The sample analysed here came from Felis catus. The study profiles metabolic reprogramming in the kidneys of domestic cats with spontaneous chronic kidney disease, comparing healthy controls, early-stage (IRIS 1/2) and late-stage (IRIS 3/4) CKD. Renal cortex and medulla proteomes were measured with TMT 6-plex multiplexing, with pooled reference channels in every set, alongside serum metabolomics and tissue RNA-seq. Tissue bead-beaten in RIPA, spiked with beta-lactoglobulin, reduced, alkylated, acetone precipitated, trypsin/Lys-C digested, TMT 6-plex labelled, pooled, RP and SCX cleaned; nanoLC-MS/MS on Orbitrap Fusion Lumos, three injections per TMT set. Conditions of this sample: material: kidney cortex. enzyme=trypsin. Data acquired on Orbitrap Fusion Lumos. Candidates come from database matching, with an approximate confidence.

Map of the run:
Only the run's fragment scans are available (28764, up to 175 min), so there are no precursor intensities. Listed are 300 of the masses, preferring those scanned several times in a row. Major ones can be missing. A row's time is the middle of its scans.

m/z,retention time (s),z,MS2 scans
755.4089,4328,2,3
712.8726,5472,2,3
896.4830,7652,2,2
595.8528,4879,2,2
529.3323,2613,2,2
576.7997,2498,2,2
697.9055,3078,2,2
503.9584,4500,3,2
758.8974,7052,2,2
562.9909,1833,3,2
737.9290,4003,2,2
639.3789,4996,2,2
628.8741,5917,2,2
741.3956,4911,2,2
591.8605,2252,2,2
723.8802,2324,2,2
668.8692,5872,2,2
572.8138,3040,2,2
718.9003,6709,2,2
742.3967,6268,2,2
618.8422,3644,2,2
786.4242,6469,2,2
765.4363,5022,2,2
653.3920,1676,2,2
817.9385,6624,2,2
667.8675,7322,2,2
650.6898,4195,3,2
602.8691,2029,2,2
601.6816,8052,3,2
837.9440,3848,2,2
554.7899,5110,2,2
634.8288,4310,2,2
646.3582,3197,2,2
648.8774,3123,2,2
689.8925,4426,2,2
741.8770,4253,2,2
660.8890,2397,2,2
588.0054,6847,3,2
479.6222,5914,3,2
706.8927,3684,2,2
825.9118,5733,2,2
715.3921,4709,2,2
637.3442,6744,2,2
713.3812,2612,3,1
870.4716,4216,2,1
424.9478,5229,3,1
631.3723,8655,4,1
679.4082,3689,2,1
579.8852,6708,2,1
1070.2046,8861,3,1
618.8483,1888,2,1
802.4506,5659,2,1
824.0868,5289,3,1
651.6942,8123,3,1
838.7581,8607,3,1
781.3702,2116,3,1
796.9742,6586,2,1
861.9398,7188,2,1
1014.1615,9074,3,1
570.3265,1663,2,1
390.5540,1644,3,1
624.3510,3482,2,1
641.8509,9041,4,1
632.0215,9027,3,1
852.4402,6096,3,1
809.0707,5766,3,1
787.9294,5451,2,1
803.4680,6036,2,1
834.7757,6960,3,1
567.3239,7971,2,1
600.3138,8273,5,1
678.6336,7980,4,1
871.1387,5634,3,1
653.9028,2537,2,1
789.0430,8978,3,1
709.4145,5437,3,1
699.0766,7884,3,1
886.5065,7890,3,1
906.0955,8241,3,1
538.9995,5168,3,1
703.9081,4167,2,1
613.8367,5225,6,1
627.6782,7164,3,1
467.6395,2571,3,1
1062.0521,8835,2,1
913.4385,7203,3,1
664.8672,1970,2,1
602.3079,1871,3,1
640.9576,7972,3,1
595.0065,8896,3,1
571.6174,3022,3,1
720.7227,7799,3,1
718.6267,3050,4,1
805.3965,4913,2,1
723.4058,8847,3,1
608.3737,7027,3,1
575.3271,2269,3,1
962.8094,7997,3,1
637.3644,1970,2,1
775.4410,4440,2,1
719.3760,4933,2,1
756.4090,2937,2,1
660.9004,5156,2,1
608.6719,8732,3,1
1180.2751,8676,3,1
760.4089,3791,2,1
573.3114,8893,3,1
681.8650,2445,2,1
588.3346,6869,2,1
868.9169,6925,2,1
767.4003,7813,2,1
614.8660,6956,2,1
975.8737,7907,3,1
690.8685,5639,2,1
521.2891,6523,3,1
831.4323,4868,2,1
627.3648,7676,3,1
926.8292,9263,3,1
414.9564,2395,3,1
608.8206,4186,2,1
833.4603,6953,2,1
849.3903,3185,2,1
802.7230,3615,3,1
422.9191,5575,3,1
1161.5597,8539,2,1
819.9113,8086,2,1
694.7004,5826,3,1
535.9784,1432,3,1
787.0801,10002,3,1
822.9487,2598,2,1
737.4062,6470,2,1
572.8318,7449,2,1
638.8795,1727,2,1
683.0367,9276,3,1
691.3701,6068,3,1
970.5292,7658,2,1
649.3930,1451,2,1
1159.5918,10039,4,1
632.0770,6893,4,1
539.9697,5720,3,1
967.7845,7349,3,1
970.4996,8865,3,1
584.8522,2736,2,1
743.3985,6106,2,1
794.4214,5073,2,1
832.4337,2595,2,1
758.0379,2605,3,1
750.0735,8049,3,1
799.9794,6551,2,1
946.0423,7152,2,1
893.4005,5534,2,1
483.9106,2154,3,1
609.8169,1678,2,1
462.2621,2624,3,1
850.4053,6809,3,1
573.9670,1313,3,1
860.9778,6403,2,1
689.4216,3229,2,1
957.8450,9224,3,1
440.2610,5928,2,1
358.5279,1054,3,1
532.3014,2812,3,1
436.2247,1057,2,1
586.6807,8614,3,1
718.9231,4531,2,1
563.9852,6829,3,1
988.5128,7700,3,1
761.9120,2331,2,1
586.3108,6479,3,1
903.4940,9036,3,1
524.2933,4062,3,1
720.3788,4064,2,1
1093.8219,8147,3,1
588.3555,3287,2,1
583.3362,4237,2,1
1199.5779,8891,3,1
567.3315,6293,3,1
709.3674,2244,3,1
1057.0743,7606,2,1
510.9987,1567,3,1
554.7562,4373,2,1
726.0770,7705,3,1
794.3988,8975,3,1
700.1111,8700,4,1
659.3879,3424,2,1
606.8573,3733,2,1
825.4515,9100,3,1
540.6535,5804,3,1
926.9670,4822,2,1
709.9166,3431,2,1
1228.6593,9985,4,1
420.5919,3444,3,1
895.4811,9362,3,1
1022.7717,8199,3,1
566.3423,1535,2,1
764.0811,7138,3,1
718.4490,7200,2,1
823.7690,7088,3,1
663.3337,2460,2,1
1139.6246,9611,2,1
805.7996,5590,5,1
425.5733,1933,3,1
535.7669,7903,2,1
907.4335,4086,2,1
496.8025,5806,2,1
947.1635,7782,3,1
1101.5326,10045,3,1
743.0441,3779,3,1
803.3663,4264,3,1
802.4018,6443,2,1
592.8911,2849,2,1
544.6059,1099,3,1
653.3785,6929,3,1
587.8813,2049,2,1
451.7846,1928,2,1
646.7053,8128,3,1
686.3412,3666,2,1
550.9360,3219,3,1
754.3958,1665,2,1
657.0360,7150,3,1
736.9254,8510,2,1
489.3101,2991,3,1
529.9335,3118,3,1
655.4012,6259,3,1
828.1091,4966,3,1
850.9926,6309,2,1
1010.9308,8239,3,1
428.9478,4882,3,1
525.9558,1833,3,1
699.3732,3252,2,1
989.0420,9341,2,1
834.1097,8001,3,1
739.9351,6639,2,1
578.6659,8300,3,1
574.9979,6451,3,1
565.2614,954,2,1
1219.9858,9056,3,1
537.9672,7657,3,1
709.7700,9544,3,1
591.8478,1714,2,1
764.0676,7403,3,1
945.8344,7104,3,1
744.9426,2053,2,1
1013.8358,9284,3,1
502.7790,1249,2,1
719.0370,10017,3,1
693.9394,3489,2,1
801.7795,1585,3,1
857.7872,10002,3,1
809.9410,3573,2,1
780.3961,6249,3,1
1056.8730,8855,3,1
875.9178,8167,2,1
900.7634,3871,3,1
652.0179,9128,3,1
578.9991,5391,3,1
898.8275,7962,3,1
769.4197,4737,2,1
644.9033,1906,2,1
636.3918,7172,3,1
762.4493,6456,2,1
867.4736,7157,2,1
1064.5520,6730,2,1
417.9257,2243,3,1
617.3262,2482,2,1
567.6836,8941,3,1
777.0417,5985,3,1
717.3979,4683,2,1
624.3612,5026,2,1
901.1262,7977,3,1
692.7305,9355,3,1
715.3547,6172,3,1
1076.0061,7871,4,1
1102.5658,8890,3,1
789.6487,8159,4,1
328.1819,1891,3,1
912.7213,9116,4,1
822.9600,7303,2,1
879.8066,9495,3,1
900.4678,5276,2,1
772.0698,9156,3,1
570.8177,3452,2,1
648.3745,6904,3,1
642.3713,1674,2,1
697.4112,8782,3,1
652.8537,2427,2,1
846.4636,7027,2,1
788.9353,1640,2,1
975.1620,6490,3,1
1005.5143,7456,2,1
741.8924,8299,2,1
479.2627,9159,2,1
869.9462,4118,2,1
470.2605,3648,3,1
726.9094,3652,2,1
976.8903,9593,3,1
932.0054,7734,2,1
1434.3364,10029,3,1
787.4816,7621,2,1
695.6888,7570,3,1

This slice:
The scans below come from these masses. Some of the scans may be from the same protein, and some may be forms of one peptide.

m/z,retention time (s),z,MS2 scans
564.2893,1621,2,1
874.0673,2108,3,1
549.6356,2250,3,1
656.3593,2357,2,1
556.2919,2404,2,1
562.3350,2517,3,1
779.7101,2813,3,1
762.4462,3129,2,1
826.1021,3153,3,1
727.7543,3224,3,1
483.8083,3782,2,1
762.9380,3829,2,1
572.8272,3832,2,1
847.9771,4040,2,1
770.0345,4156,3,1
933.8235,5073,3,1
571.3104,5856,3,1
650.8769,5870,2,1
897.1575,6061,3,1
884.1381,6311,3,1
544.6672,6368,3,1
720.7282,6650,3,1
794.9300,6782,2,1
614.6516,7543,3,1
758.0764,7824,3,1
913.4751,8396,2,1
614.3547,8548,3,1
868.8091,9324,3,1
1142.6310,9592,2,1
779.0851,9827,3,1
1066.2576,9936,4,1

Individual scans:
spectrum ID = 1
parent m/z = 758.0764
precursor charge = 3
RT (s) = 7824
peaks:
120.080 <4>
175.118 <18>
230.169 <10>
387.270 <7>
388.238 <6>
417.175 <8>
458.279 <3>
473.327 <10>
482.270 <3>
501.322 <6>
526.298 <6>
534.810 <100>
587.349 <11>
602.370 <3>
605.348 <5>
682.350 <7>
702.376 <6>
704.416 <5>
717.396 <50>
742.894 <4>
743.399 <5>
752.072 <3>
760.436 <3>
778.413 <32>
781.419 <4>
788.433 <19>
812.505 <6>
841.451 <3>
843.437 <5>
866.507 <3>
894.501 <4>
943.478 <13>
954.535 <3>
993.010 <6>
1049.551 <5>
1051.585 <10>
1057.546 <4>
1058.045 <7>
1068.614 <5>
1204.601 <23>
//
Fragment assignments:
175.118  y1 +R
387.270  y3 +VL
587.349  y5 +AE
702.376  y6 +D
1068.614  y9 +PLR
534.810  y9++
742.894  y13++
778.413  y14++ +A
388.238  b2 +[+229.1629]-GT
501.322  b3 +I
602.370  b4 +T
717.396  b5 +D
788.433  b6 +A
1204.601  b10
843.437  b14++
943.478  b16++ +AE
993.010  b17++ +V
1049.551  b18++ +L
841.451  y7-NH3
954.535  y8-NH3
1051.585  y9-NH3
526.298  y9-NH3++
473.327  a3
760.436  a6
752.072  prec-H2O+++
417.175  int(PGFD)
482.270  int(DPLR)
682.350  int(PLRDAE)
120.080  Imm-F
230.169  cleaved tag
743.399  y13++ isotope
Peptide: [+229.1629]-GTITDAPGFDPLRDAEVLR (prob. 99%)
From: Annexin (ANXA11, A0ABI7Z3U0)

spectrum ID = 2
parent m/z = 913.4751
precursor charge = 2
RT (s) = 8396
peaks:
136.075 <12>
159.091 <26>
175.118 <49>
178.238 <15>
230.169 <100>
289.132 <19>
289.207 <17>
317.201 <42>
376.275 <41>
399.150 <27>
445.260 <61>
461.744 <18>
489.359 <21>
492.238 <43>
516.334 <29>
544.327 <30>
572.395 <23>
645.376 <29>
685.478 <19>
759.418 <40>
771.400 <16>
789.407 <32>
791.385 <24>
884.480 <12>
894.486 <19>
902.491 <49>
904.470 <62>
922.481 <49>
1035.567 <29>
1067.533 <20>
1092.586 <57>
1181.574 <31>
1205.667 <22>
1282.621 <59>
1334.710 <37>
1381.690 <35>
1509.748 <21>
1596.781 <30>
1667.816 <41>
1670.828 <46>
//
Fragment assignments:
175.118  y1 +R
492.238  y3 +WM
791.385  y6 +GIE
904.470  y7 +L
1067.533  y8 +Y
1181.574  y9 +N
1282.621  y10 +T
1381.690  y11 +V
1509.748  y12 +Q
317.201  b1 +[+229.1629]-S
445.260  b2 +Q
544.327  b3 +V
645.376  b4 +T
759.418  b5 +N
922.481  b6 +Y
1035.567  b7 +L
1092.586  b8 +G
1205.667  b9 +I
1334.710  b10 +E
289.132  y2-NH3
289.207  a1
516.334  a3
894.486  a6
136.075  Imm-Y
159.091  Imm-W
230.169  cleaved tag
Peptide: [+229.1629]-SQVTNYLGIEWMR (prob. 99%)
From: Glycine amidinotransferase (GATM, A0ABI8A4C5)

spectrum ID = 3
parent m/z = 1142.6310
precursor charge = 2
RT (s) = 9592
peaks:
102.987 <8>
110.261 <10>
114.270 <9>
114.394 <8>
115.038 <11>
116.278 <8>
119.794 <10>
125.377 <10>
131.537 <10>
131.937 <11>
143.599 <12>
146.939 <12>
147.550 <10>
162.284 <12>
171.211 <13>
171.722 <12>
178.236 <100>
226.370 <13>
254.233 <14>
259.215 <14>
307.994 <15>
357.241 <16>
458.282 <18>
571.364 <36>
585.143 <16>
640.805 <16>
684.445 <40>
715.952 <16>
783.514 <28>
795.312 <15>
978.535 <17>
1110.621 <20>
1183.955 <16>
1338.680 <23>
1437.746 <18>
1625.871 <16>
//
Fragment assignments:
458.282  b2 +[+229.1629]-DI
571.364  b3 +L
684.445  b4 +I
783.514  b5 +V
1338.680  y12-CH4SO
1437.746  y13-CH4SO
Peptide: [+229.1629]-DILIVVGNEIIEAPM[+15.9949]AWR (prob. 60%); alternatively none of these (prob. 40%)
From: Glycine amidinotransferase (GATM, A0ABI8A4C5), if the peptide is right

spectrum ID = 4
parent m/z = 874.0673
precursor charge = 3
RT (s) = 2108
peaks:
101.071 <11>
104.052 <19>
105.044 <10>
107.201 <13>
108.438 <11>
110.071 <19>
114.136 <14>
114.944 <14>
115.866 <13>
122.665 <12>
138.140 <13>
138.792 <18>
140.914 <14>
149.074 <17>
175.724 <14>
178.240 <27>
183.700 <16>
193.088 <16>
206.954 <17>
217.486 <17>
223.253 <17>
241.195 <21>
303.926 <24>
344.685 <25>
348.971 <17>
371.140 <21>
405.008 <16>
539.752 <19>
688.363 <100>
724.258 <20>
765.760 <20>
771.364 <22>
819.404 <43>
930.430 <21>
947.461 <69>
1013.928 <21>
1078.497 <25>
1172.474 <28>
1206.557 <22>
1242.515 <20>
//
Fragment assignments:
771.364  y8
1172.474  y13
688.363  b4
819.404  b5 +M
947.461  b6 +Q
1078.497  b7 +M
1206.557  b8 +Q
930.430  b6-NH3
101.071  Imm-Q
104.052  Imm-M
110.071  Imm-H
Peptide: [+229.1629]-MQAQMQMQLQGGDGDGGAHGHHV via the M+1 peak (prob. 90%)
From: Septin (SEPTIN2, A0ABI7XG04)

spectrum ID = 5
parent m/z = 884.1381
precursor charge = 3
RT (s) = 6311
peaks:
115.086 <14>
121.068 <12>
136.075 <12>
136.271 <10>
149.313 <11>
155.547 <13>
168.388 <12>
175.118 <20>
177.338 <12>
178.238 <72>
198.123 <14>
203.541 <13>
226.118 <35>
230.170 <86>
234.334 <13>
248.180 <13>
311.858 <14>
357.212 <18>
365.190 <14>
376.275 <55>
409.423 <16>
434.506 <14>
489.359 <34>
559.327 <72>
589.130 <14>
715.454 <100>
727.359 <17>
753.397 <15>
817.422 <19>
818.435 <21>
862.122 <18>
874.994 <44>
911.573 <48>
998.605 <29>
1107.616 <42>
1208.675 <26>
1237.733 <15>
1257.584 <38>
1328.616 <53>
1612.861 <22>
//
Fragment assignments: nothing assigned
Peptide: unidentified

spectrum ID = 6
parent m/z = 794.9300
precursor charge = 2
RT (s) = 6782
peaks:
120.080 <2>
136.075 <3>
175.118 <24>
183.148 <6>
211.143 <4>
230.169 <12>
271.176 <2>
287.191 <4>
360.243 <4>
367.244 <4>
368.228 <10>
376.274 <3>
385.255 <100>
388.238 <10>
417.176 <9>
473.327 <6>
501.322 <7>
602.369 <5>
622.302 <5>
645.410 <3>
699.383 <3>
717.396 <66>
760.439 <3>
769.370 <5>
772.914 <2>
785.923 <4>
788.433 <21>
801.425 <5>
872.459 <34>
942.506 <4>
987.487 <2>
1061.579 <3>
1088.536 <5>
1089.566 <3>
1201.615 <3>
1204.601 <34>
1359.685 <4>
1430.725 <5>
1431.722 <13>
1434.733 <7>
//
Against scan 1, the neutral mass is about 683.36 Da lighter. Shared peaks include that scan's b2, b3, b4, b5, b6, b10 and y1. Moved by the same mass: that scan's y9 to 385.255 (y3 here).
Fragment assignments:
175.118  y1 +R
385.255  y3 +PL
801.425  y7
872.459  y8 +A
987.487  y9 +D
1088.536  y10 +T
1201.615  y11 +I
287.191  b1 +[+229.1629]-G
388.238  b2 +T
501.322  b3 +I
602.369  b4 +T
717.396  b5 +D
788.433  b6 +A
942.506  b8 +PG
1089.566  b9 +F
1204.601  b10 +D
271.176  y2-NH3
367.244  y3-H2O
368.228  y3-NH3
699.383  b5-H2O
360.243  a2
473.327  a3
760.439  a6
1061.579  a9
785.923  prec-H2O++
183.148  int(PL-CO)
211.143  int(PL)
417.176  int(PGFD)
120.080  Imm-F
230.169  cleaved tag
Peptide: [+229.1629]-GTITDAPGFDPLR (prob. 99%)
From: Annexin (ANXA11, A0ABI7Z3U0)

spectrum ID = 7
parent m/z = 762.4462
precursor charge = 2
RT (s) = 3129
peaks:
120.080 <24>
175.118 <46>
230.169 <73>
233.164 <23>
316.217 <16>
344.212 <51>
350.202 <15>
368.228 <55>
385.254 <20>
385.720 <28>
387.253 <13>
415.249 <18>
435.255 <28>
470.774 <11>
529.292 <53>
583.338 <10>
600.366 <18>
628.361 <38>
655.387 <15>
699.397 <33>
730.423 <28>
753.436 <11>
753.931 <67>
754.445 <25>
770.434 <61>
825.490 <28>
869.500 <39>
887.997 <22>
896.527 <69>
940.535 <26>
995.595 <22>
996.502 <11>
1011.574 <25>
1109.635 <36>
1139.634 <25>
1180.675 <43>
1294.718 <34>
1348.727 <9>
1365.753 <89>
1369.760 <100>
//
Fragment assignments:
175.118  y1 +R
385.254  y3 +PL
655.387  y6 +AAQ
825.490  y8 +AV
896.527  y9 +A
995.595  y10 +V
1109.635  y11 +N
1180.675  y12 +A
344.212  b1 +[+229.1629]-N
415.249  b2 +A
529.292  b3 +N
628.361  b4 +V
699.397  b5 +A
770.434  b6 +A
869.500  b7 +V
940.535  b8 +A
1011.574  b9 +A
1139.634  b10 +Q
368.228  y3-NH3
316.217  a1
387.253  a2
600.366  a4
753.436  prec-H2O++
753.931  prec-NH3++
230.169  cleaved tag
Peptide: [+229.1629]-NANVAAVAAQPLR (prob. 99%)
From: Apolipoprotein E (NOP53, A0ABI7Y5R7)

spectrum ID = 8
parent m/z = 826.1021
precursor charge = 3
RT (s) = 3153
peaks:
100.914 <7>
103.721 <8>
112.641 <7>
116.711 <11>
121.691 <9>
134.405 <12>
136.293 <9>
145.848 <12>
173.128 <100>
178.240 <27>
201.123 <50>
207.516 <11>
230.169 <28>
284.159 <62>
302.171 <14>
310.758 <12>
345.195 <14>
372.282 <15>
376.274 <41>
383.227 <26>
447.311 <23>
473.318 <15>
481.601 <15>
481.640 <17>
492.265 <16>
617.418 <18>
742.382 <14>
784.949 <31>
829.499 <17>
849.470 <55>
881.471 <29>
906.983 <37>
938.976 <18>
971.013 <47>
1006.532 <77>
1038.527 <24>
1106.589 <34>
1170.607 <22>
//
Fragment assignments:
376.274  y1 +K[+229.1629]
447.311  y2 +A
617.418  y4 +GL
881.471  y14++
938.976  y15++ +D
1038.527  y17++ +AQ
201.123  b2 +SI
302.171  b3 +T
1170.607  b11
829.499  y6-CH4SO
849.470  y14-CH4SO++
906.983  y15-CH4SO++
1006.532  y17-CH4SO++
284.159  b3-H2O
383.227  b4-H2O
173.128  a2
230.169  cleaved tag
Peptide: SITVAQDEGIRPNTTM[+15.9949]EGLAK[+229.1629] (prob. 90%)
From: Acetyl-CoA acyltransferase 1 (ACAA1, A0ABI7WP67)

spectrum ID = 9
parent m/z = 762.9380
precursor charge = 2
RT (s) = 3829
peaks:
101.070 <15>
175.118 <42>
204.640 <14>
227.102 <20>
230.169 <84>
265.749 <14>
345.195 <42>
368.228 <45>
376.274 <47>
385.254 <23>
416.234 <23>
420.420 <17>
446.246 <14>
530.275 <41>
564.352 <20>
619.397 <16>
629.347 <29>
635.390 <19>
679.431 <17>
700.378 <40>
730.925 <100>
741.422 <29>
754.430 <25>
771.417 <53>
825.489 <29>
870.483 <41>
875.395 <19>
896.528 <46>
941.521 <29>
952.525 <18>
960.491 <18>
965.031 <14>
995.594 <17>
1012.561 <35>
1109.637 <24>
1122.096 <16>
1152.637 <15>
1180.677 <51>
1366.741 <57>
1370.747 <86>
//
Relative to scan 7, this peptide measures about 0.98 Da heavier. Shared peaks include that scan's y1, y3, y8, y9, y10, y11 and y12. Moved by the same mass: that scan's b1 to 345.195, b2 to 416.234, b3 to 530.275, b4 to 629.347, b5 to 700.378.
Fragment assignments:
175.118  y1 +R
385.254  y3 +PL
825.489  y8
896.528  y9 +A
995.594  y10 +V
1109.637  y11 +N
1180.677  y12 +A
345.195  b1 +[+229.1629]-N[+0.9840]
416.234  b2 +A
530.275  b3 +N
629.347  b4 +V
700.378  b5 +A
771.417  b6 +A
870.483  b7 +V
941.521  b8 +A
1012.561  b9 +A
368.228  y3-NH3
754.430  prec-NH3++
101.070  Imm-Q
230.169  cleaved tag
Peptide: [+229.1629]-N[+0.9840]ANVAAVAAQPLR (prob. 99%)
From: Apolipoprotein E (NOP53, A0ABI7Y5R7)

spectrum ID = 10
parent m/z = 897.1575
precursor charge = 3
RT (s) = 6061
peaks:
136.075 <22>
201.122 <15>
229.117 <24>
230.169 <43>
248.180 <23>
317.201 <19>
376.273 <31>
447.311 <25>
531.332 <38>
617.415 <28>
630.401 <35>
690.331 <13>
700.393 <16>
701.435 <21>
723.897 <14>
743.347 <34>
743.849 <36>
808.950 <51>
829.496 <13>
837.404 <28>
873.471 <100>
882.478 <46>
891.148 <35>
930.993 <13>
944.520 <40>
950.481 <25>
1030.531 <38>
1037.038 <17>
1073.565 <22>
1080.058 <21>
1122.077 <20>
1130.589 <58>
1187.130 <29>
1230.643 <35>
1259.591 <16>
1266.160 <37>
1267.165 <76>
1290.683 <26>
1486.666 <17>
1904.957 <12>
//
Relative to scan 8, this peptide measures about 213.17 Da heavier. Recurring here: that scan's y1, y2 and y4.
Fragment assignments:
376.273  y1 +K[+229.1629]
447.311  y2 +A
617.415  y4 +GL
1290.683  y10
723.897  y11++ +R
808.950  y13++ +GI
873.471  y14++ +E
930.993  y15++ +D
1030.531  y17++ +AQ
1080.058  y18++ +V
1187.130  y20++ +IT
317.201  b1 +[+229.1629]-S
531.332  b3 +IT
630.401  b4 +V
701.435  b5 +A
829.496  b6 +Q
944.520  b7 +D
1073.565  b8 +E
1130.589  b9 +G
700.393  b11++ +IR
1122.077  b19++
891.148  prec-H2O+++
201.122  int(TV)
230.169  cleaved tag
Peptide: [+229.1629]-SITVAQDEGIRPNTTMEGLAK[+229.1629] (prob. 99%)
From: Acetyl-CoA acyltransferase 1 (ACAA1, A0ABI7WP67)

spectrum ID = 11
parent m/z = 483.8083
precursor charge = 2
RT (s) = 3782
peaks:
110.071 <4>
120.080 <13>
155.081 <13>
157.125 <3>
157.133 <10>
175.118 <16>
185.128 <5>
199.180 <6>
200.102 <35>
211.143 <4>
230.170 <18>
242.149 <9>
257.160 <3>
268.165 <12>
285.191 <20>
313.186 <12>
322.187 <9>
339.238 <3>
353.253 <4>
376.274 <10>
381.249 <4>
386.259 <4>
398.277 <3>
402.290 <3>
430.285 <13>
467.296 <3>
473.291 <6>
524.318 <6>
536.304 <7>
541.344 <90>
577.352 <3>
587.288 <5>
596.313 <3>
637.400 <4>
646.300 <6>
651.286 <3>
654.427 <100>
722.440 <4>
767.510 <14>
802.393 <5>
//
Fragment assignments:
175.118  y1 +R
541.344  y5
654.427  y6 +L
767.510  y7 +I
200.102  b3 +AGA
313.186  b4 +I
257.160  y2-NH3
467.296  y4-NH3
524.318  y5-NH3
637.400  y6-NH3
285.191  a4
155.081  int(GP)
157.133  int(AI-CO)
185.128  int(AI)
211.143  int(PL)
242.149  int(GAI)
268.165  int(LGP)
381.249  int(ILGP)
Peptide: AGAILGPLVR (prob. 85%); alternatively none of these (prob. 15%)
From: Major facilitator superfamily (MFS) profile domain-containing protein (SLC22A12, A0ABI7ZDX3)

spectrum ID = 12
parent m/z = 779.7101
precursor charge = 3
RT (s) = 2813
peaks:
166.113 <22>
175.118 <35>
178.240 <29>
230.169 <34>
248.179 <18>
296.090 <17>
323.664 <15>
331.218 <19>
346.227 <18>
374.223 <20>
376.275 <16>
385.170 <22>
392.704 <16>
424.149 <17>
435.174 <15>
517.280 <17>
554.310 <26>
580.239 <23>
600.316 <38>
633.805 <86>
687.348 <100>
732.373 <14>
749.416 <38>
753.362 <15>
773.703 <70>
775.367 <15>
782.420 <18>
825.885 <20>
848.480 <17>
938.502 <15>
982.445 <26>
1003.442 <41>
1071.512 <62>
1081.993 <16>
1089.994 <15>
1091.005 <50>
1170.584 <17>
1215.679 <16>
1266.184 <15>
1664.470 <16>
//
Fragment assignments:
175.118  y1 +R
331.218  y2 +R
166.113  y2++
517.280  y4 +GE
323.664  y5++ +E
775.367  y6 +E
633.805  y11++
825.885  y15++
982.445  y18++ +PES
374.223  b2 +[+229.1629]-GS
600.316  b4 +PE
687.348  b5 +S
1071.512  b9
1170.584  b10 +V
1081.993  b19++
1003.442  y9-NH3
346.227  a2
773.703  prec-H2O+++
385.170  int(ESPA)
230.169  cleaved tag
Peptide: [+229.1629]-GSPESPATDVFGSTEEGERR (prob. 99%)
From: PCI domain-containing protein (PSMD12, A0ABI8A307)

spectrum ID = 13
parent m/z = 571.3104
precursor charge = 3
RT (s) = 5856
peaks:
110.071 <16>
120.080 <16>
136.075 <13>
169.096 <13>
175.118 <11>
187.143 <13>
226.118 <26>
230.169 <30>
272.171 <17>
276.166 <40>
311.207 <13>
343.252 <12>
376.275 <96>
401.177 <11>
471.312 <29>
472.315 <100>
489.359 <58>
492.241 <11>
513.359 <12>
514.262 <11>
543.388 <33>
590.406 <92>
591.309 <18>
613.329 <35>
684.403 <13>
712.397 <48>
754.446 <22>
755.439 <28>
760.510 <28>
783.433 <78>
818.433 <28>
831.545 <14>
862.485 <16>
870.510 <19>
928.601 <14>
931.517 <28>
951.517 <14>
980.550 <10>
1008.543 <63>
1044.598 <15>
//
Fragment assignments:
175.118  y1 +R
276.166  y2 +T
492.241  y4 +TD
591.309  y5 +V
818.433  y8 +GAV
931.517  y9 +I
1044.598  y10 +I
110.071  Imm-H
Peptide: VTC[+57.0215]IGHIIGAVVTDTR (prob. 99%)
From: Xanthine dehydrogenase/oxidase (XDH, Q9MYW6)

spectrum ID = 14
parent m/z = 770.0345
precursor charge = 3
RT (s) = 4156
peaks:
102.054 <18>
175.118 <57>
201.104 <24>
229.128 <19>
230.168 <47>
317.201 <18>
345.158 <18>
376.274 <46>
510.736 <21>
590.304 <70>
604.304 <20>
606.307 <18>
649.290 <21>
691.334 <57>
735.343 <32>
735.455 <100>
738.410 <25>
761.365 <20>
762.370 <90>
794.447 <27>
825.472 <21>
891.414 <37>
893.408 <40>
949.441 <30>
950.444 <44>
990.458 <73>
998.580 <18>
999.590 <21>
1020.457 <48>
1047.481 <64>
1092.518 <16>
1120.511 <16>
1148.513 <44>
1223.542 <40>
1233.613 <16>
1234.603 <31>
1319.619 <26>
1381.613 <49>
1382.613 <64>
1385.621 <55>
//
Fragment assignments:
175.118  y1 +R
604.304  y5
691.334  y6 +S
893.408  y8 +MA
990.458  y9 +P
1047.481  y10 +G
649.290  b5
762.370  b6 +L
891.414  b7 +E
1020.457  b8 +E
510.736  b8++
1148.513  b9 +Q
229.128  y2-NH3
102.054  Imm-E
Peptide: AYREELEEQLGPMASETQAR (prob. 99%)
From: Apolipoprotein E (NOP53, A0ABI7Y5R7)

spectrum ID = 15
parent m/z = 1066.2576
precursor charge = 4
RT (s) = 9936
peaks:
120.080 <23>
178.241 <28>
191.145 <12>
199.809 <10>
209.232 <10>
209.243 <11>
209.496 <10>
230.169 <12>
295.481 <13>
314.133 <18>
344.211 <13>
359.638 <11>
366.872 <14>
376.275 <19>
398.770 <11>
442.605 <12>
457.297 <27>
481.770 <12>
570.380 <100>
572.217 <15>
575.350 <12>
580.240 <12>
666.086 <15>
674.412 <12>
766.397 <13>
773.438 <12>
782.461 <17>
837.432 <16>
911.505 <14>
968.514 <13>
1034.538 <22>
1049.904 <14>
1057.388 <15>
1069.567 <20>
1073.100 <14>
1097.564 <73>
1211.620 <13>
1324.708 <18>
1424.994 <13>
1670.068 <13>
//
Fragment assignments:
376.275  y1 +K[+229.1629]
766.397  y4 +EM[+15.9949]N
837.432  y5 +A
1211.620  y8 +LNF
1324.708  y9 +L
344.211  b1 +[+229.1629]-N
457.297  b2 +I
570.380  b3 +L
782.461  b5 +PD
911.505  b6 +E
968.514  b7 +G
1097.564  b8 +E
773.438  y5-CH4SO
1069.567  a8
314.133  int(PTD)
572.217  int(PTDEE)
120.080  Imm-F
230.169  cleaved tag
Peptide: [+229.1629]-NILPDEGEPTDEETTGDISDSMDFVLLNFAEM[+15.9949]NK[+229.1629] via the M+1 peak (prob. 90%)
From: Vacuolar protein sorting-associated protein 35 (VPS35, A0ABI7W6R7)

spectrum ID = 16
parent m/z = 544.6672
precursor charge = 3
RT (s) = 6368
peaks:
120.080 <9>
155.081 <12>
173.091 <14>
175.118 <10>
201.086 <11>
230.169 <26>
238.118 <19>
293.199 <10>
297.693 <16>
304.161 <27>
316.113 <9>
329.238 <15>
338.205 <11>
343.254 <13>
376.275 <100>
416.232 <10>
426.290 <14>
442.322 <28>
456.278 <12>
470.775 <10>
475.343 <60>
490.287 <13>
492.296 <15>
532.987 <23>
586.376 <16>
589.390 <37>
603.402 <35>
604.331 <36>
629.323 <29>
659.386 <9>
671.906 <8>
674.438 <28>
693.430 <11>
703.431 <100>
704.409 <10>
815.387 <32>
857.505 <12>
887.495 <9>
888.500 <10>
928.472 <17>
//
Fragment assignments:
376.275  y1 +K[+229.1629]
475.343  y2 +V
603.402  y3 +Q
674.438  y4 +A
329.238  b1 +[+229.1629]-V
442.322  b2 +L
589.390  b3 +F
703.431  b4 +N
857.505  b6 +PG
586.376  y3-NH3
456.278  y7-H2O++
155.081  int(PG)
173.091  int(TA)
120.080  Imm-F
230.169  cleaved tag
Peptide: [+229.1629]-VLFNPGTAQVK[+229.1629] (prob. 99%)
From: Xanthine dehydrogenase/oxidase (XDH, Q9MYW6)

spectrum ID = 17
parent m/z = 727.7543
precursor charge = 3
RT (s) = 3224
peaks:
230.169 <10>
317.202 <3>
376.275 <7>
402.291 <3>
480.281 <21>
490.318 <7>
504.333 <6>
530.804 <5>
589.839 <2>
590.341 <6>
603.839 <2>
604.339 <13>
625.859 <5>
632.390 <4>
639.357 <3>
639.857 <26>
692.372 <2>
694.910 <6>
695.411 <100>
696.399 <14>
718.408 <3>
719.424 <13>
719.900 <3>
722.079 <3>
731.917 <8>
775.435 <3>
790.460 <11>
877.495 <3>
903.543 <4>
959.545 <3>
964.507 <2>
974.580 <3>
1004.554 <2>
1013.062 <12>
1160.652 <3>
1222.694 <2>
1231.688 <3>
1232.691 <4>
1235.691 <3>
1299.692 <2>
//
Fragment assignments:
376.275  y1 +K[+229.1629]
504.333  y2 +Q
632.390  y3 +Q
719.424  y4 +S
790.460  y5 +A
903.543  y6 +L
974.580  y7 +A
1222.694  y9 +TF
959.545  b4
480.281  b4++
530.804  b5++ +T
604.339  b6++ +F
639.857  b7++ +A
696.399  b8++ +L
731.917  b9++ +A
775.435  b10++ +S
722.079  prec-NH3+++
230.169  cleaved tag
Peptide: [+229.1629]-EK[+229.1629]QDTFALASQQK[+229.1629] (prob. 99%)
From: Acetyl-CoA acyltransferase 1 (ACAA1, A0ABI7WP67)

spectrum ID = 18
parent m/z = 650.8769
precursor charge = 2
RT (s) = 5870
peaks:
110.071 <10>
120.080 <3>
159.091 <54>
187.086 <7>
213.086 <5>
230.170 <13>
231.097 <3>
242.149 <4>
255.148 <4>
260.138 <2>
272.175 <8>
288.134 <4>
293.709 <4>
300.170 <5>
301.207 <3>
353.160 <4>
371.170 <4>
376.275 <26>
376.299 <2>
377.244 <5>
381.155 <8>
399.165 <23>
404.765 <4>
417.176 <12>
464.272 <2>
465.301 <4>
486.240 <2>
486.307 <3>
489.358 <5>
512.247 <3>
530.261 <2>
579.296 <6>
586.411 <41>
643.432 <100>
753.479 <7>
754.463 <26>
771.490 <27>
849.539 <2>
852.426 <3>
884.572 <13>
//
Fragment assignments:
376.275  y1 +K[+229.1629]
489.358  y2 +L
586.411  y3 +P
643.432  y4 +G
771.490  y5 +Q
884.572  y6 +L
231.097  b2 +ET
417.176  b3 +W
530.261  b4 +L
754.463  y5-NH3
213.086  b2-H2O
399.165  b3-H2O
512.247  b4-H2O
242.149  int(LQ)
260.138  int(TW-CO)
272.175  int(WL-CO)
288.134  int(TW)
300.170  int(WL)
159.091  Imm-W
230.170  cleaved tag
Peptide: ETWLQGPLK[+229.1629] (prob. 99%)
From: glutathione transferase (GSTP1, A0ABI7Z468)

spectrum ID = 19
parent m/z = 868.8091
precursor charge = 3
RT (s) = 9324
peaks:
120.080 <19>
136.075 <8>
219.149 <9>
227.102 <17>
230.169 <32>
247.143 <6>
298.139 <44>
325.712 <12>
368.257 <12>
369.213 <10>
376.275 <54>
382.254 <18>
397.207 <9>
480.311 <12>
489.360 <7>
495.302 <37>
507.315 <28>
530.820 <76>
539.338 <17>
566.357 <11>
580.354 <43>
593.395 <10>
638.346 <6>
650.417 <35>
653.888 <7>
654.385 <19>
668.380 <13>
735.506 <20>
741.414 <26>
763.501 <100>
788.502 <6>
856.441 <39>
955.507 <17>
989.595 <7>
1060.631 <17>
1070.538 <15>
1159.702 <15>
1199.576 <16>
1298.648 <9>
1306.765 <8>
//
Fragment assignments:
376.275  y1 +K[+229.1629]
507.315  y2 +M
654.385  y3 +F
741.414  y4 +S
856.441  y5 +D
955.507  y6 +V
1070.538  y7 +D
1199.576  y8 +E
1298.648  y9 +V
480.311  b2 +[+229.1629]-LH
593.395  b3 +L
650.417  b4 +G
325.712  b4++
763.501  b5 +I
382.254  b5++
989.595  b7 +PE
495.302  b7++
1060.631  b8 +A
530.820  b8++
1159.702  b9 +V
580.354  b9++
1306.765  b10 +F
653.888  b10++
735.506  a5
219.149  int(VF-CO)
227.102  int(PE)
247.143  int(VF)
298.139  int(PEA)
397.207  int(GIPE)
120.080  Imm-F
230.169  cleaved tag
Peptide: [+229.1629]-LHLGIPEAVFVEDVDSFMK[+229.1629] (prob. 99%)
From: Prefoldin subunit 3 (VBP1, A0ABI7VUC2)

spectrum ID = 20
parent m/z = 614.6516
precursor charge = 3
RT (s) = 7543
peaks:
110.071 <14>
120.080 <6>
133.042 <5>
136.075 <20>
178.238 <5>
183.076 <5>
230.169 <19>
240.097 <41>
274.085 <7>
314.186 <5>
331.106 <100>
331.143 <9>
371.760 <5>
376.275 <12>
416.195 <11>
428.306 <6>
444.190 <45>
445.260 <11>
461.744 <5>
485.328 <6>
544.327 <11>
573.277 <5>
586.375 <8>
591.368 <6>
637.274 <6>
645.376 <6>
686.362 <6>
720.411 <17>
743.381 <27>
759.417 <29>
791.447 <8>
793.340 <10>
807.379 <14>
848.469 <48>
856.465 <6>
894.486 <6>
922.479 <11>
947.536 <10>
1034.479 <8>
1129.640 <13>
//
Against scan 2, the neutral mass is about 16.00 Da heavier. Shared peaks include scan 2's b2, b3, b4, b5 and b6. Moved by the same mass: that scan's y6 to 807.379.
Fragment assignments:
637.274  y4
807.379  y6 +GI
445.260  b2 +[+229.1629]-SQ
544.327  b3 +V
645.376  b4 +T
759.417  b5 +N
922.479  b6 +Y
573.277  y4-CH4SO
686.362  y5-CH4SO
743.381  y6-CH4SO
856.465  y7-CH4SO
894.486  a6
136.075  Imm-Y
230.169  cleaved tag
Peptide: [+229.1629]-SQVTNYLGIEWM[+15.9949]R (prob. 99%)
From: Glycine amidinotransferase (GATM, A0ABI8A4C5)

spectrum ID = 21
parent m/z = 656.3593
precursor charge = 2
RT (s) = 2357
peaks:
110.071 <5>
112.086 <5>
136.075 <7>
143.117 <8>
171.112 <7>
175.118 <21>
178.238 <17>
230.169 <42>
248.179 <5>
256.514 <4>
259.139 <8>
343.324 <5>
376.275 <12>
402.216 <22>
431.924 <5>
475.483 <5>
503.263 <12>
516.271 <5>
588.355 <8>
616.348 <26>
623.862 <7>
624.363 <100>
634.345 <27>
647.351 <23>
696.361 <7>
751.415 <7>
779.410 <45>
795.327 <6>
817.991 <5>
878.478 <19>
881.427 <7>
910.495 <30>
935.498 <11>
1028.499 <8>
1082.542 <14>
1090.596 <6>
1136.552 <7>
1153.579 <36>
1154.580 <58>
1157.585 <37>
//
Fragment assignments:
175.118  y1 +R
696.361  y6
910.495  y8 +TL
402.216  b2 +[+229.1629]-GD
503.263  b3 +T
616.348  b4 +L
779.410  b5 +Y
878.478  b6 +V
935.498  b7 +G
259.139  y2-NH3
516.271  y5-NH3
588.355  a4
751.415  a5
647.351  prec-H2O++
112.086  Imm-R-NH3
136.075  Imm-Y
230.169  cleaved tag
Peptide: [+229.1629]-GDTLYVGTTR (prob. 99%)
From: EMAP like 2 (EML2, A0ABI8AKQ9)

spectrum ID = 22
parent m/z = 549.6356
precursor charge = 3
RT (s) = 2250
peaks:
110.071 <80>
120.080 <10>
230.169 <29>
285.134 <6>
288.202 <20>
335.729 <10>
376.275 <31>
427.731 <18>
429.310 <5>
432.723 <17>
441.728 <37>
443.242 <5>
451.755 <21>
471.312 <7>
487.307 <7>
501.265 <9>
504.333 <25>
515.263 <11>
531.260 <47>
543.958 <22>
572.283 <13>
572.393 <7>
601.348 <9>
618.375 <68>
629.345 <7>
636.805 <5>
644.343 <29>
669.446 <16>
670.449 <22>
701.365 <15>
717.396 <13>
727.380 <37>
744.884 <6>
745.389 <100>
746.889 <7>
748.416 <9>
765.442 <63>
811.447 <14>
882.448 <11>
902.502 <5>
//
Fragment assignments:
376.275  y1 +K[+229.1629]
504.333  y2 +Q
618.375  y3 +N
765.442  y4 +F
902.502  y5 +H
451.755  y5++
531.260  b3 +[+229.1629]-EGD
644.343  b4 +L
745.389  b5 +T
882.448  b6 +H
441.728  b6++
515.263  b7++ +F
572.283  b8++ +N
487.307  y2-NH3
601.348  y3-NH3
748.416  y4-NH3
443.242  y5-NH3++
727.380  b5-H2O
432.723  b6-H2O++
717.396  a5
543.958  prec-NH3+++
285.134  int(HF)
110.071  Imm-H
120.080  Imm-F
230.169  cleaved tag
Peptide: [+229.1629]-EGDLTHFNQK[+229.1629] (prob. 99%)
From: Xanthine dehydrogenase/oxidase (XDH, Q9MYW6)

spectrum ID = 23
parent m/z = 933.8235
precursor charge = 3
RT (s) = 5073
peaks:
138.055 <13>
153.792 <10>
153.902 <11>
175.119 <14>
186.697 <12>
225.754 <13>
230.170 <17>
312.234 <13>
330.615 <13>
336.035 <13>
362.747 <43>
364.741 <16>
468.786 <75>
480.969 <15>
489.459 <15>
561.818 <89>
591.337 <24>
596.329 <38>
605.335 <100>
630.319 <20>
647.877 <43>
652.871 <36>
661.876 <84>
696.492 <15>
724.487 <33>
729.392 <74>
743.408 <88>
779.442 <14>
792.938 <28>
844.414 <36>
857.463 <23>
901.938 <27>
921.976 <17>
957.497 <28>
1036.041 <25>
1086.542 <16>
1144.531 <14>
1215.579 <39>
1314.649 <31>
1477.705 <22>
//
Fragment assignments:
175.119  y1 +R
630.319  y6
729.392  y7 +V
844.414  y8 +D
957.497  y9 +I
1086.542  y10 +E
1215.579  y11 +E
1314.649  y12 +V
1477.705  y13 +Y
724.487  b2 +[+229.1629]-K[+229.1629]H
362.747  b2++
468.786  b4++ +PD
561.818  b6++ +AD
605.335  b7++ +S
661.876  b8++ +L
743.408  b9++ +Y
792.938  b10++ +V
857.463  b11++ +E
921.976  b12++ +E
1036.041  b14++ +ID
596.329  b7-H2O++
652.871  b8-H2O++
696.492  a2
230.170  cleaved tag
Peptide: [+229.1629]-K[+229.1629]HPDADSLYVEEIDVGETAPR (prob. 99%)
From: tRNA-binding domain-containing protein (AIMP1, A0ABI7ZJ97)

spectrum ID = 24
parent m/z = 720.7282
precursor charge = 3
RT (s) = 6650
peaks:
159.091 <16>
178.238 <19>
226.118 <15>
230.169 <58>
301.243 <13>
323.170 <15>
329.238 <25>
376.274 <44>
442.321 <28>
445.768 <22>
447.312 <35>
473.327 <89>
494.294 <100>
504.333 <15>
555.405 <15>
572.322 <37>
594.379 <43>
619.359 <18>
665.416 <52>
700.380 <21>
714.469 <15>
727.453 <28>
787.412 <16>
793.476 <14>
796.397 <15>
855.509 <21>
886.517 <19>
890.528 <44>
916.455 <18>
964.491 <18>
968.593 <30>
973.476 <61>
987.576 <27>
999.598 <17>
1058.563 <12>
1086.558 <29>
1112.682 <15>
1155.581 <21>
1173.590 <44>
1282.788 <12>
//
Fragment assignments:
376.274  y1 +K[+229.1629]
447.312  y2 +A
594.379  y3 +F
665.416  y4 +A
793.476  y5 +Q
890.528  y6 +P
445.768  y6++
987.576  y7 +P
494.294  y7++
572.322  b3 +[+229.1629]-NLD
700.380  b4 +Q
787.412  b5 +S
916.455  b6 +E
973.476  b7 +G
1086.558  b8 +L
1173.590  b9 +S
1155.581  b9-H2O
1058.563  a8
226.118  int(PQ)
323.170  int(PPQ)
230.169  cleaved tag
Peptide: [+229.1629]-NLDQSEGLSPPQAFAK[+229.1629] (prob. 99%)
From: 26S proteasome non-ATPase regulatory subunit 9 (A0ABI7Z3T4)
Probable co-eluting peptide: [+229.1629]-VLLGDQIPK[+229.1629] (2+, m/z 720.96): b2 442.321, y2 473.327, b3 555.405, y4 714.469, b5 727.453, b6 855.509, y6 886.517, b7 968.593, y7 999.598, y8 1112.682

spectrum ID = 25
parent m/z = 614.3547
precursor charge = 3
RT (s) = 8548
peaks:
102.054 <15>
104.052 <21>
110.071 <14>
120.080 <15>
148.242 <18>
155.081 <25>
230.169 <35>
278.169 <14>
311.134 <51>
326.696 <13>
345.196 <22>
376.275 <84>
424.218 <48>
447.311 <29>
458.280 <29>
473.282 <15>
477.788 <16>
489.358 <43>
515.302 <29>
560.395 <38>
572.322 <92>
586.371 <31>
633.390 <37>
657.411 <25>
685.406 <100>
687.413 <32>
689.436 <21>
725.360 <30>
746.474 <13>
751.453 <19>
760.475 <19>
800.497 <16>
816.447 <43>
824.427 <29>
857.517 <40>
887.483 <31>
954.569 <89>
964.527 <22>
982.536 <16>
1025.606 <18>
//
Fragment assignments:
473.282  y4
586.371  y5 +I
687.413  y6 +T
800.497  y7 +L
857.517  y8 +G
954.569  y9 +P
477.788  y9++
1025.606  y10 +A
345.196  b1 +[+229.1629]-D
458.280  b2 +L
572.322  b3 +N
685.406  b4 +I
816.447  b5 +M
887.483  b6 +A
657.411  a4
155.081  int(PG)
104.052  Imm-M
230.169  cleaved tag
Peptide: [+229.1629]-DLNIMAPGLTIQAVR (prob. 99%)
From: Erlin (ERLIN2, A0ABI7YK97)
Probable co-eluting peptide: [+229.1629]-DLPPVSGSIIWAK[+229.1629] (3+, m/z 614.37): y1 376.275, y2 447.311, y3 633.390, y4 746.474, b5 751.453, b8 982.536

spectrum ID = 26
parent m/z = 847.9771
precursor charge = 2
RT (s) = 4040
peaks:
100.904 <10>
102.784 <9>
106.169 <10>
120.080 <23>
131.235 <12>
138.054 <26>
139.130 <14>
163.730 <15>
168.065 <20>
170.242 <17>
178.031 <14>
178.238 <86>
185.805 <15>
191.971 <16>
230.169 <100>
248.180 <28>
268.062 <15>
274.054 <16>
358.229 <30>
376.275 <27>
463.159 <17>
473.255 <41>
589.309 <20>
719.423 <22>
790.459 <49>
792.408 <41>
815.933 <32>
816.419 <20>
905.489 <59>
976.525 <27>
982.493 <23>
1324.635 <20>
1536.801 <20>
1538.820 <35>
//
Compared with scan 17, this peptide measures about 486.30 Da lighter. The peaks in common include scan 17's y1, y4 and y5. Moved by the same mass: that scan's b4 to 473.255 (b2 here).
Fragment assignments:
376.275  y1 +K[+229.1629]
719.423  y4 +SQQ
790.459  y5 +A
358.229  b1 +[+229.1629]-Q
473.255  b2 +D
792.408  b5 +TFA
905.489  b6 +L
976.525  b7 +A
120.080  Imm-F
230.169  cleaved tag
Peptide: [+229.1629]-QDTFALASQQK[+229.1629] (prob. 99%)
From: Acetyl-CoA acyltransferase 1 (ACAA1, A0ABI7WP67)

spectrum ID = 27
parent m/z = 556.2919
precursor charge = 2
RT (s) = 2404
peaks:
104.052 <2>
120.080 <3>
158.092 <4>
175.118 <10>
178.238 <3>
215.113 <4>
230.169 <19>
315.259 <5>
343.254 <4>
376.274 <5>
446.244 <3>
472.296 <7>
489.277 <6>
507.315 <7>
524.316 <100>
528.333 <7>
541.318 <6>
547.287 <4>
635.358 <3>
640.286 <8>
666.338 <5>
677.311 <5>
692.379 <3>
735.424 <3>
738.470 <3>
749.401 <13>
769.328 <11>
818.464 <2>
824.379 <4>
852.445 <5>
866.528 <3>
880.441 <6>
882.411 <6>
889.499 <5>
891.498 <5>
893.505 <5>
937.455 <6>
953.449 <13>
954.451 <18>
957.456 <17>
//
Fragment assignments:
175.118  y1 +R
640.286  y6
769.328  y7 +E
343.254  b1 +[+229.1629]-I
472.296  b2 +E
635.358  b3 +Y
692.379  b4 +G
749.401  b5 +G
880.441  b6 +M
937.455  b7 +G
158.092  y1-NH3
215.113  y2-NH3
315.259  a1
852.445  a6
547.287  prec-H2O++
104.052  Imm-M
230.169  cleaved tag
Peptide: [+229.1629]-IEYGGMGR (prob. 99%)
From: Carboxymethylenebutenolidase homolog (CMBL, A0ABI7ZC23)

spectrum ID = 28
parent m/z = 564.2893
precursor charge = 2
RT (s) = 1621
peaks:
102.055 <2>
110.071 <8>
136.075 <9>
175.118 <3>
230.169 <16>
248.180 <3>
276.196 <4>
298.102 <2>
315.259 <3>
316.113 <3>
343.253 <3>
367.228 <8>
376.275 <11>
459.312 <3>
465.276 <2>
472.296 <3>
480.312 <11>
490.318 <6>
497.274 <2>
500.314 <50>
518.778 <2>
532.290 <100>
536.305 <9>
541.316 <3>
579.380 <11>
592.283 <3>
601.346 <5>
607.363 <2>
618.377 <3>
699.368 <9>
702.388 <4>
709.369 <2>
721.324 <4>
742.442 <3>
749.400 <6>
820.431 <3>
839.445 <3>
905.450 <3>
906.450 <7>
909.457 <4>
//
Against scan 27, this peptide measures about 15.99 Da heavier. Recurring here: scan 27's b1, b2, b5 and y1.
Fragment assignments:
175.118  y1 +R
343.253  b1 +[+229.1629]-I
472.296  b2 +E
749.400  b5 +YGG
592.283  y6-CH4SO
721.324  y7-CH4SO
315.259  a1
607.363  a3
532.290  prec-CH4SO++
102.055  Imm-E
136.075  Imm-Y
230.169  cleaved tag
Peptide: [+229.1629]-IEYGGM[+15.9949]GR (prob. 90%)
From: Carboxymethylenebutenolidase homolog (CMBL, A0ABI7ZC23)

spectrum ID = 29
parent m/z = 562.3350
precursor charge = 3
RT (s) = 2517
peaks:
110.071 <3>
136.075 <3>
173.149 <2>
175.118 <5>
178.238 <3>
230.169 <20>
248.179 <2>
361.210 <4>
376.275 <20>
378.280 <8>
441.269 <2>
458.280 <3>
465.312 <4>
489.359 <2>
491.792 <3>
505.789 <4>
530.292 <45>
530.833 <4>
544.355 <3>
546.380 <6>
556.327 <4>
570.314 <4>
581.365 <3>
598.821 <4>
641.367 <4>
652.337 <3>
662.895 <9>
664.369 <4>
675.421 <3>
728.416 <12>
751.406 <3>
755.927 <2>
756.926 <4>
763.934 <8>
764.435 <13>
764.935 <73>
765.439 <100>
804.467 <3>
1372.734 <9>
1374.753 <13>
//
Fragment assignments:
376.275  y1 +K[+229.1629]
489.359  y2 +L
546.380  y3 +G
675.421  y4 +E
804.467  y5 +E
581.365  y6++ +K[+229.1629]
662.895  y7++ +Y
361.210  b1 +[+229.1629]-M
441.269  b3++ +YK[+229.1629]
505.789  b4++ +E
570.314  b5++ +E
598.821  b6++ +G
556.327  prec-H2O+++
136.075  Imm-Y
230.169  cleaved tag
Peptide: [+229.1629]-MYK[+229.1629]EEGLK[+229.1629] (prob. 99%)
From: Solute carrier family 25 member 3 (SLC25A3, A0ABI7Z7D7)

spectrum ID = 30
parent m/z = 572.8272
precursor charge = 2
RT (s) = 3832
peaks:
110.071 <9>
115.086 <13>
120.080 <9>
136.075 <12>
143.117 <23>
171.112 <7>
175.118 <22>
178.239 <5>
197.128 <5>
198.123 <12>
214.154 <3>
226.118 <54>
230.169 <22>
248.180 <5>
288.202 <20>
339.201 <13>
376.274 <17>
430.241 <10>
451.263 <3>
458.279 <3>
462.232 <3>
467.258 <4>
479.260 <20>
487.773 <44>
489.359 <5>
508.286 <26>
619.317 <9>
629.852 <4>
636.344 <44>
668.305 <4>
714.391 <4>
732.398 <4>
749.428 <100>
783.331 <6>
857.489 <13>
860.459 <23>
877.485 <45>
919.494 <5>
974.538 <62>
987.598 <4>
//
Fragment assignments: nothing assigned
Peptide: unassigned

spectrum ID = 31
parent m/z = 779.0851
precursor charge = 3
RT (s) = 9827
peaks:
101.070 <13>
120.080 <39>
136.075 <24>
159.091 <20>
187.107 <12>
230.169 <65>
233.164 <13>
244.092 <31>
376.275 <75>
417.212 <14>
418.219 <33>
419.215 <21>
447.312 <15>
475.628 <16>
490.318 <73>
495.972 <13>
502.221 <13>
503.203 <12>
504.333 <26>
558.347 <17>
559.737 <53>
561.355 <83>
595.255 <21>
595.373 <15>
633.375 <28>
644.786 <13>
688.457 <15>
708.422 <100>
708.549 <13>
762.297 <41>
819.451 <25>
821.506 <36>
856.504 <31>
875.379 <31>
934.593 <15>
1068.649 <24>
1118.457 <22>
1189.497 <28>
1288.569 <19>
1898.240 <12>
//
Fragment assignments:
376.275  y1 +K[+229.1629]
490.318  y2 +N
561.355  y3 +A
708.422  y4 +F
821.506  y5 +L
934.593  y6 +L
762.297  b6
875.379  b7 +L
1118.457  b9 +QD
1189.497  b10 +A
1288.569  b11 +V
244.092  int(QD)
101.070  Imm-Q
120.080  Imm-F
230.169  cleaved tag
Peptide: M[+15.9949]LQEDELQDAVLLLFANK[+229.1629] (prob. 99%)
From: ADP-ribosylation factor (A0ABI7ZT40)

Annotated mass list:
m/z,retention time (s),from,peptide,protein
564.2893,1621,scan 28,[+229.1629]-IEYGGM[+15.9949]GR,CMBL
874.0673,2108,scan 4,[+229.1629]-MQAQMQMQLQGGDGDGGAHGHHV via the M+1 peak,SEPTIN2
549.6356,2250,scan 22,[+229.1629]-EGDLTHFNQK[+229.1629],XDH
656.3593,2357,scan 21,[+229.1629]-GDTLYVGTTR,EML2
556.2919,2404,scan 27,[+229.1629]-IEYGGMGR,CMBL
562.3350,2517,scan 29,[+229.1629]-MYK[+229.1629]EEGLK[+229.1629],SLC25A3
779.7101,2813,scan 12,[+229.1629]-GSPESPATDVFGSTEEGERR,PSMD12
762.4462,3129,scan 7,[+229.1629]-NANVAAVAAQPLR,NOP53
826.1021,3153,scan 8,SITVAQDEGIRPNTTM[+15.9949]EGLAK[+229.1629],ACAA1
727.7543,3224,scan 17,[+229.1629]-EK[+229.1629]QDTFALASQQK[+229.1629],ACAA1
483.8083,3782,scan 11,AGAILGPLVR,SLC22A12
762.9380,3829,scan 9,[+229.1629]-N[+0.9840]ANVAAVAAQPLR,NOP53
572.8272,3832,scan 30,unlabelled,-
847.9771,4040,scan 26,[+229.1629]-QDTFALASQQK[+229.1629],ACAA1
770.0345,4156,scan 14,AYREELEEQLGPMASETQAR,NOP53
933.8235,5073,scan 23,[+229.1629]-K[+229.1629]HPDADSLYVEEIDVGETAPR,AIMP1
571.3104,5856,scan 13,VTC[+57.0215]IGHIIGAVVTDTR,XDH
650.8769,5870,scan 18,ETWLQGPLK[+229.1629],GSTP1
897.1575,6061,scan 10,[+229.1629]-SITVAQDEGIRPNTTMEGLAK[+229.1629],ACAA1
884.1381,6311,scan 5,unlabelled,-
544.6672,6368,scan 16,[+229.1629]-VLFNPGTAQVK[+229.1629],XDH
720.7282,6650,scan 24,[+229.1629]-NLDQSEGLSPPQAFAK[+229.1629],26S proteasome non-ATPase regulatory subunit 9 (A0ABI7Z3T4)
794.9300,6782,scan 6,[+229.1629]-GTITDAPGFDPLR,ANXA11
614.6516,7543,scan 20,[+229.1629]-SQVTNYLGIEWM[+15.9949]R,GATM
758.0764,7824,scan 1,[+229.1629]-GTITDAPGFDPLRDAEVLR,ANXA11
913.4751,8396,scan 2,[+229.1629]-SQVTNYLGIEWMR,GATM
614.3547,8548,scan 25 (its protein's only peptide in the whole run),[+229.1629]-DLNIMAPGLTIQAVR,ERLIN2 (rests on one peptide)
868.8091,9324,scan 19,[+229.1629]-LHLGIPEAVFVEDVDSFMK[+229.1629],VBP1
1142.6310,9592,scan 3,[+229.1629]-DILIVVGNEIIEAPM[+15.9949]AWR (uncertain),"GATM, if the peptide is right"
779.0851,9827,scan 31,M[+15.9949]LQEDELQDAVLLLFANK[+229.1629],ADP-ribosylation factor (A0ABI7ZT40)
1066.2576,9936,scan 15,[+229.1629]-NILPDEGEPTDEETTGDISDSMDFVLLNFAEM[+15.9949]NK[+229.1629] via the M+1 peak,VPS35

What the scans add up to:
- Scans 1 and 6: 2 peptides of Annexin (ANXA11, A0ABI7Z3U0). These scans cover residues 216-234 of its 529 residues.
- Scans 7, 9 and 14: 2 peptides of Apolipoprotein E (NOP53, A0ABI7Y5R7). These scans cover residues 304-323 and 423-435 of its 519 residues.
- Scans 8, 10, 17 and 26: 3 peptides of Acetyl-CoA acyltransferase 1 (ACAA1, A0ABI7WP67). These scans cover residues 199-211 and 241-261 of its 426 residues.
- Scans 13, 16 and 22: 3 peptides of Xanthine dehydrogenase/oxidase (XDH, Q9MYW6). These scans cover residues 438-448, 659-674 and 948-957 of its 1331 residues.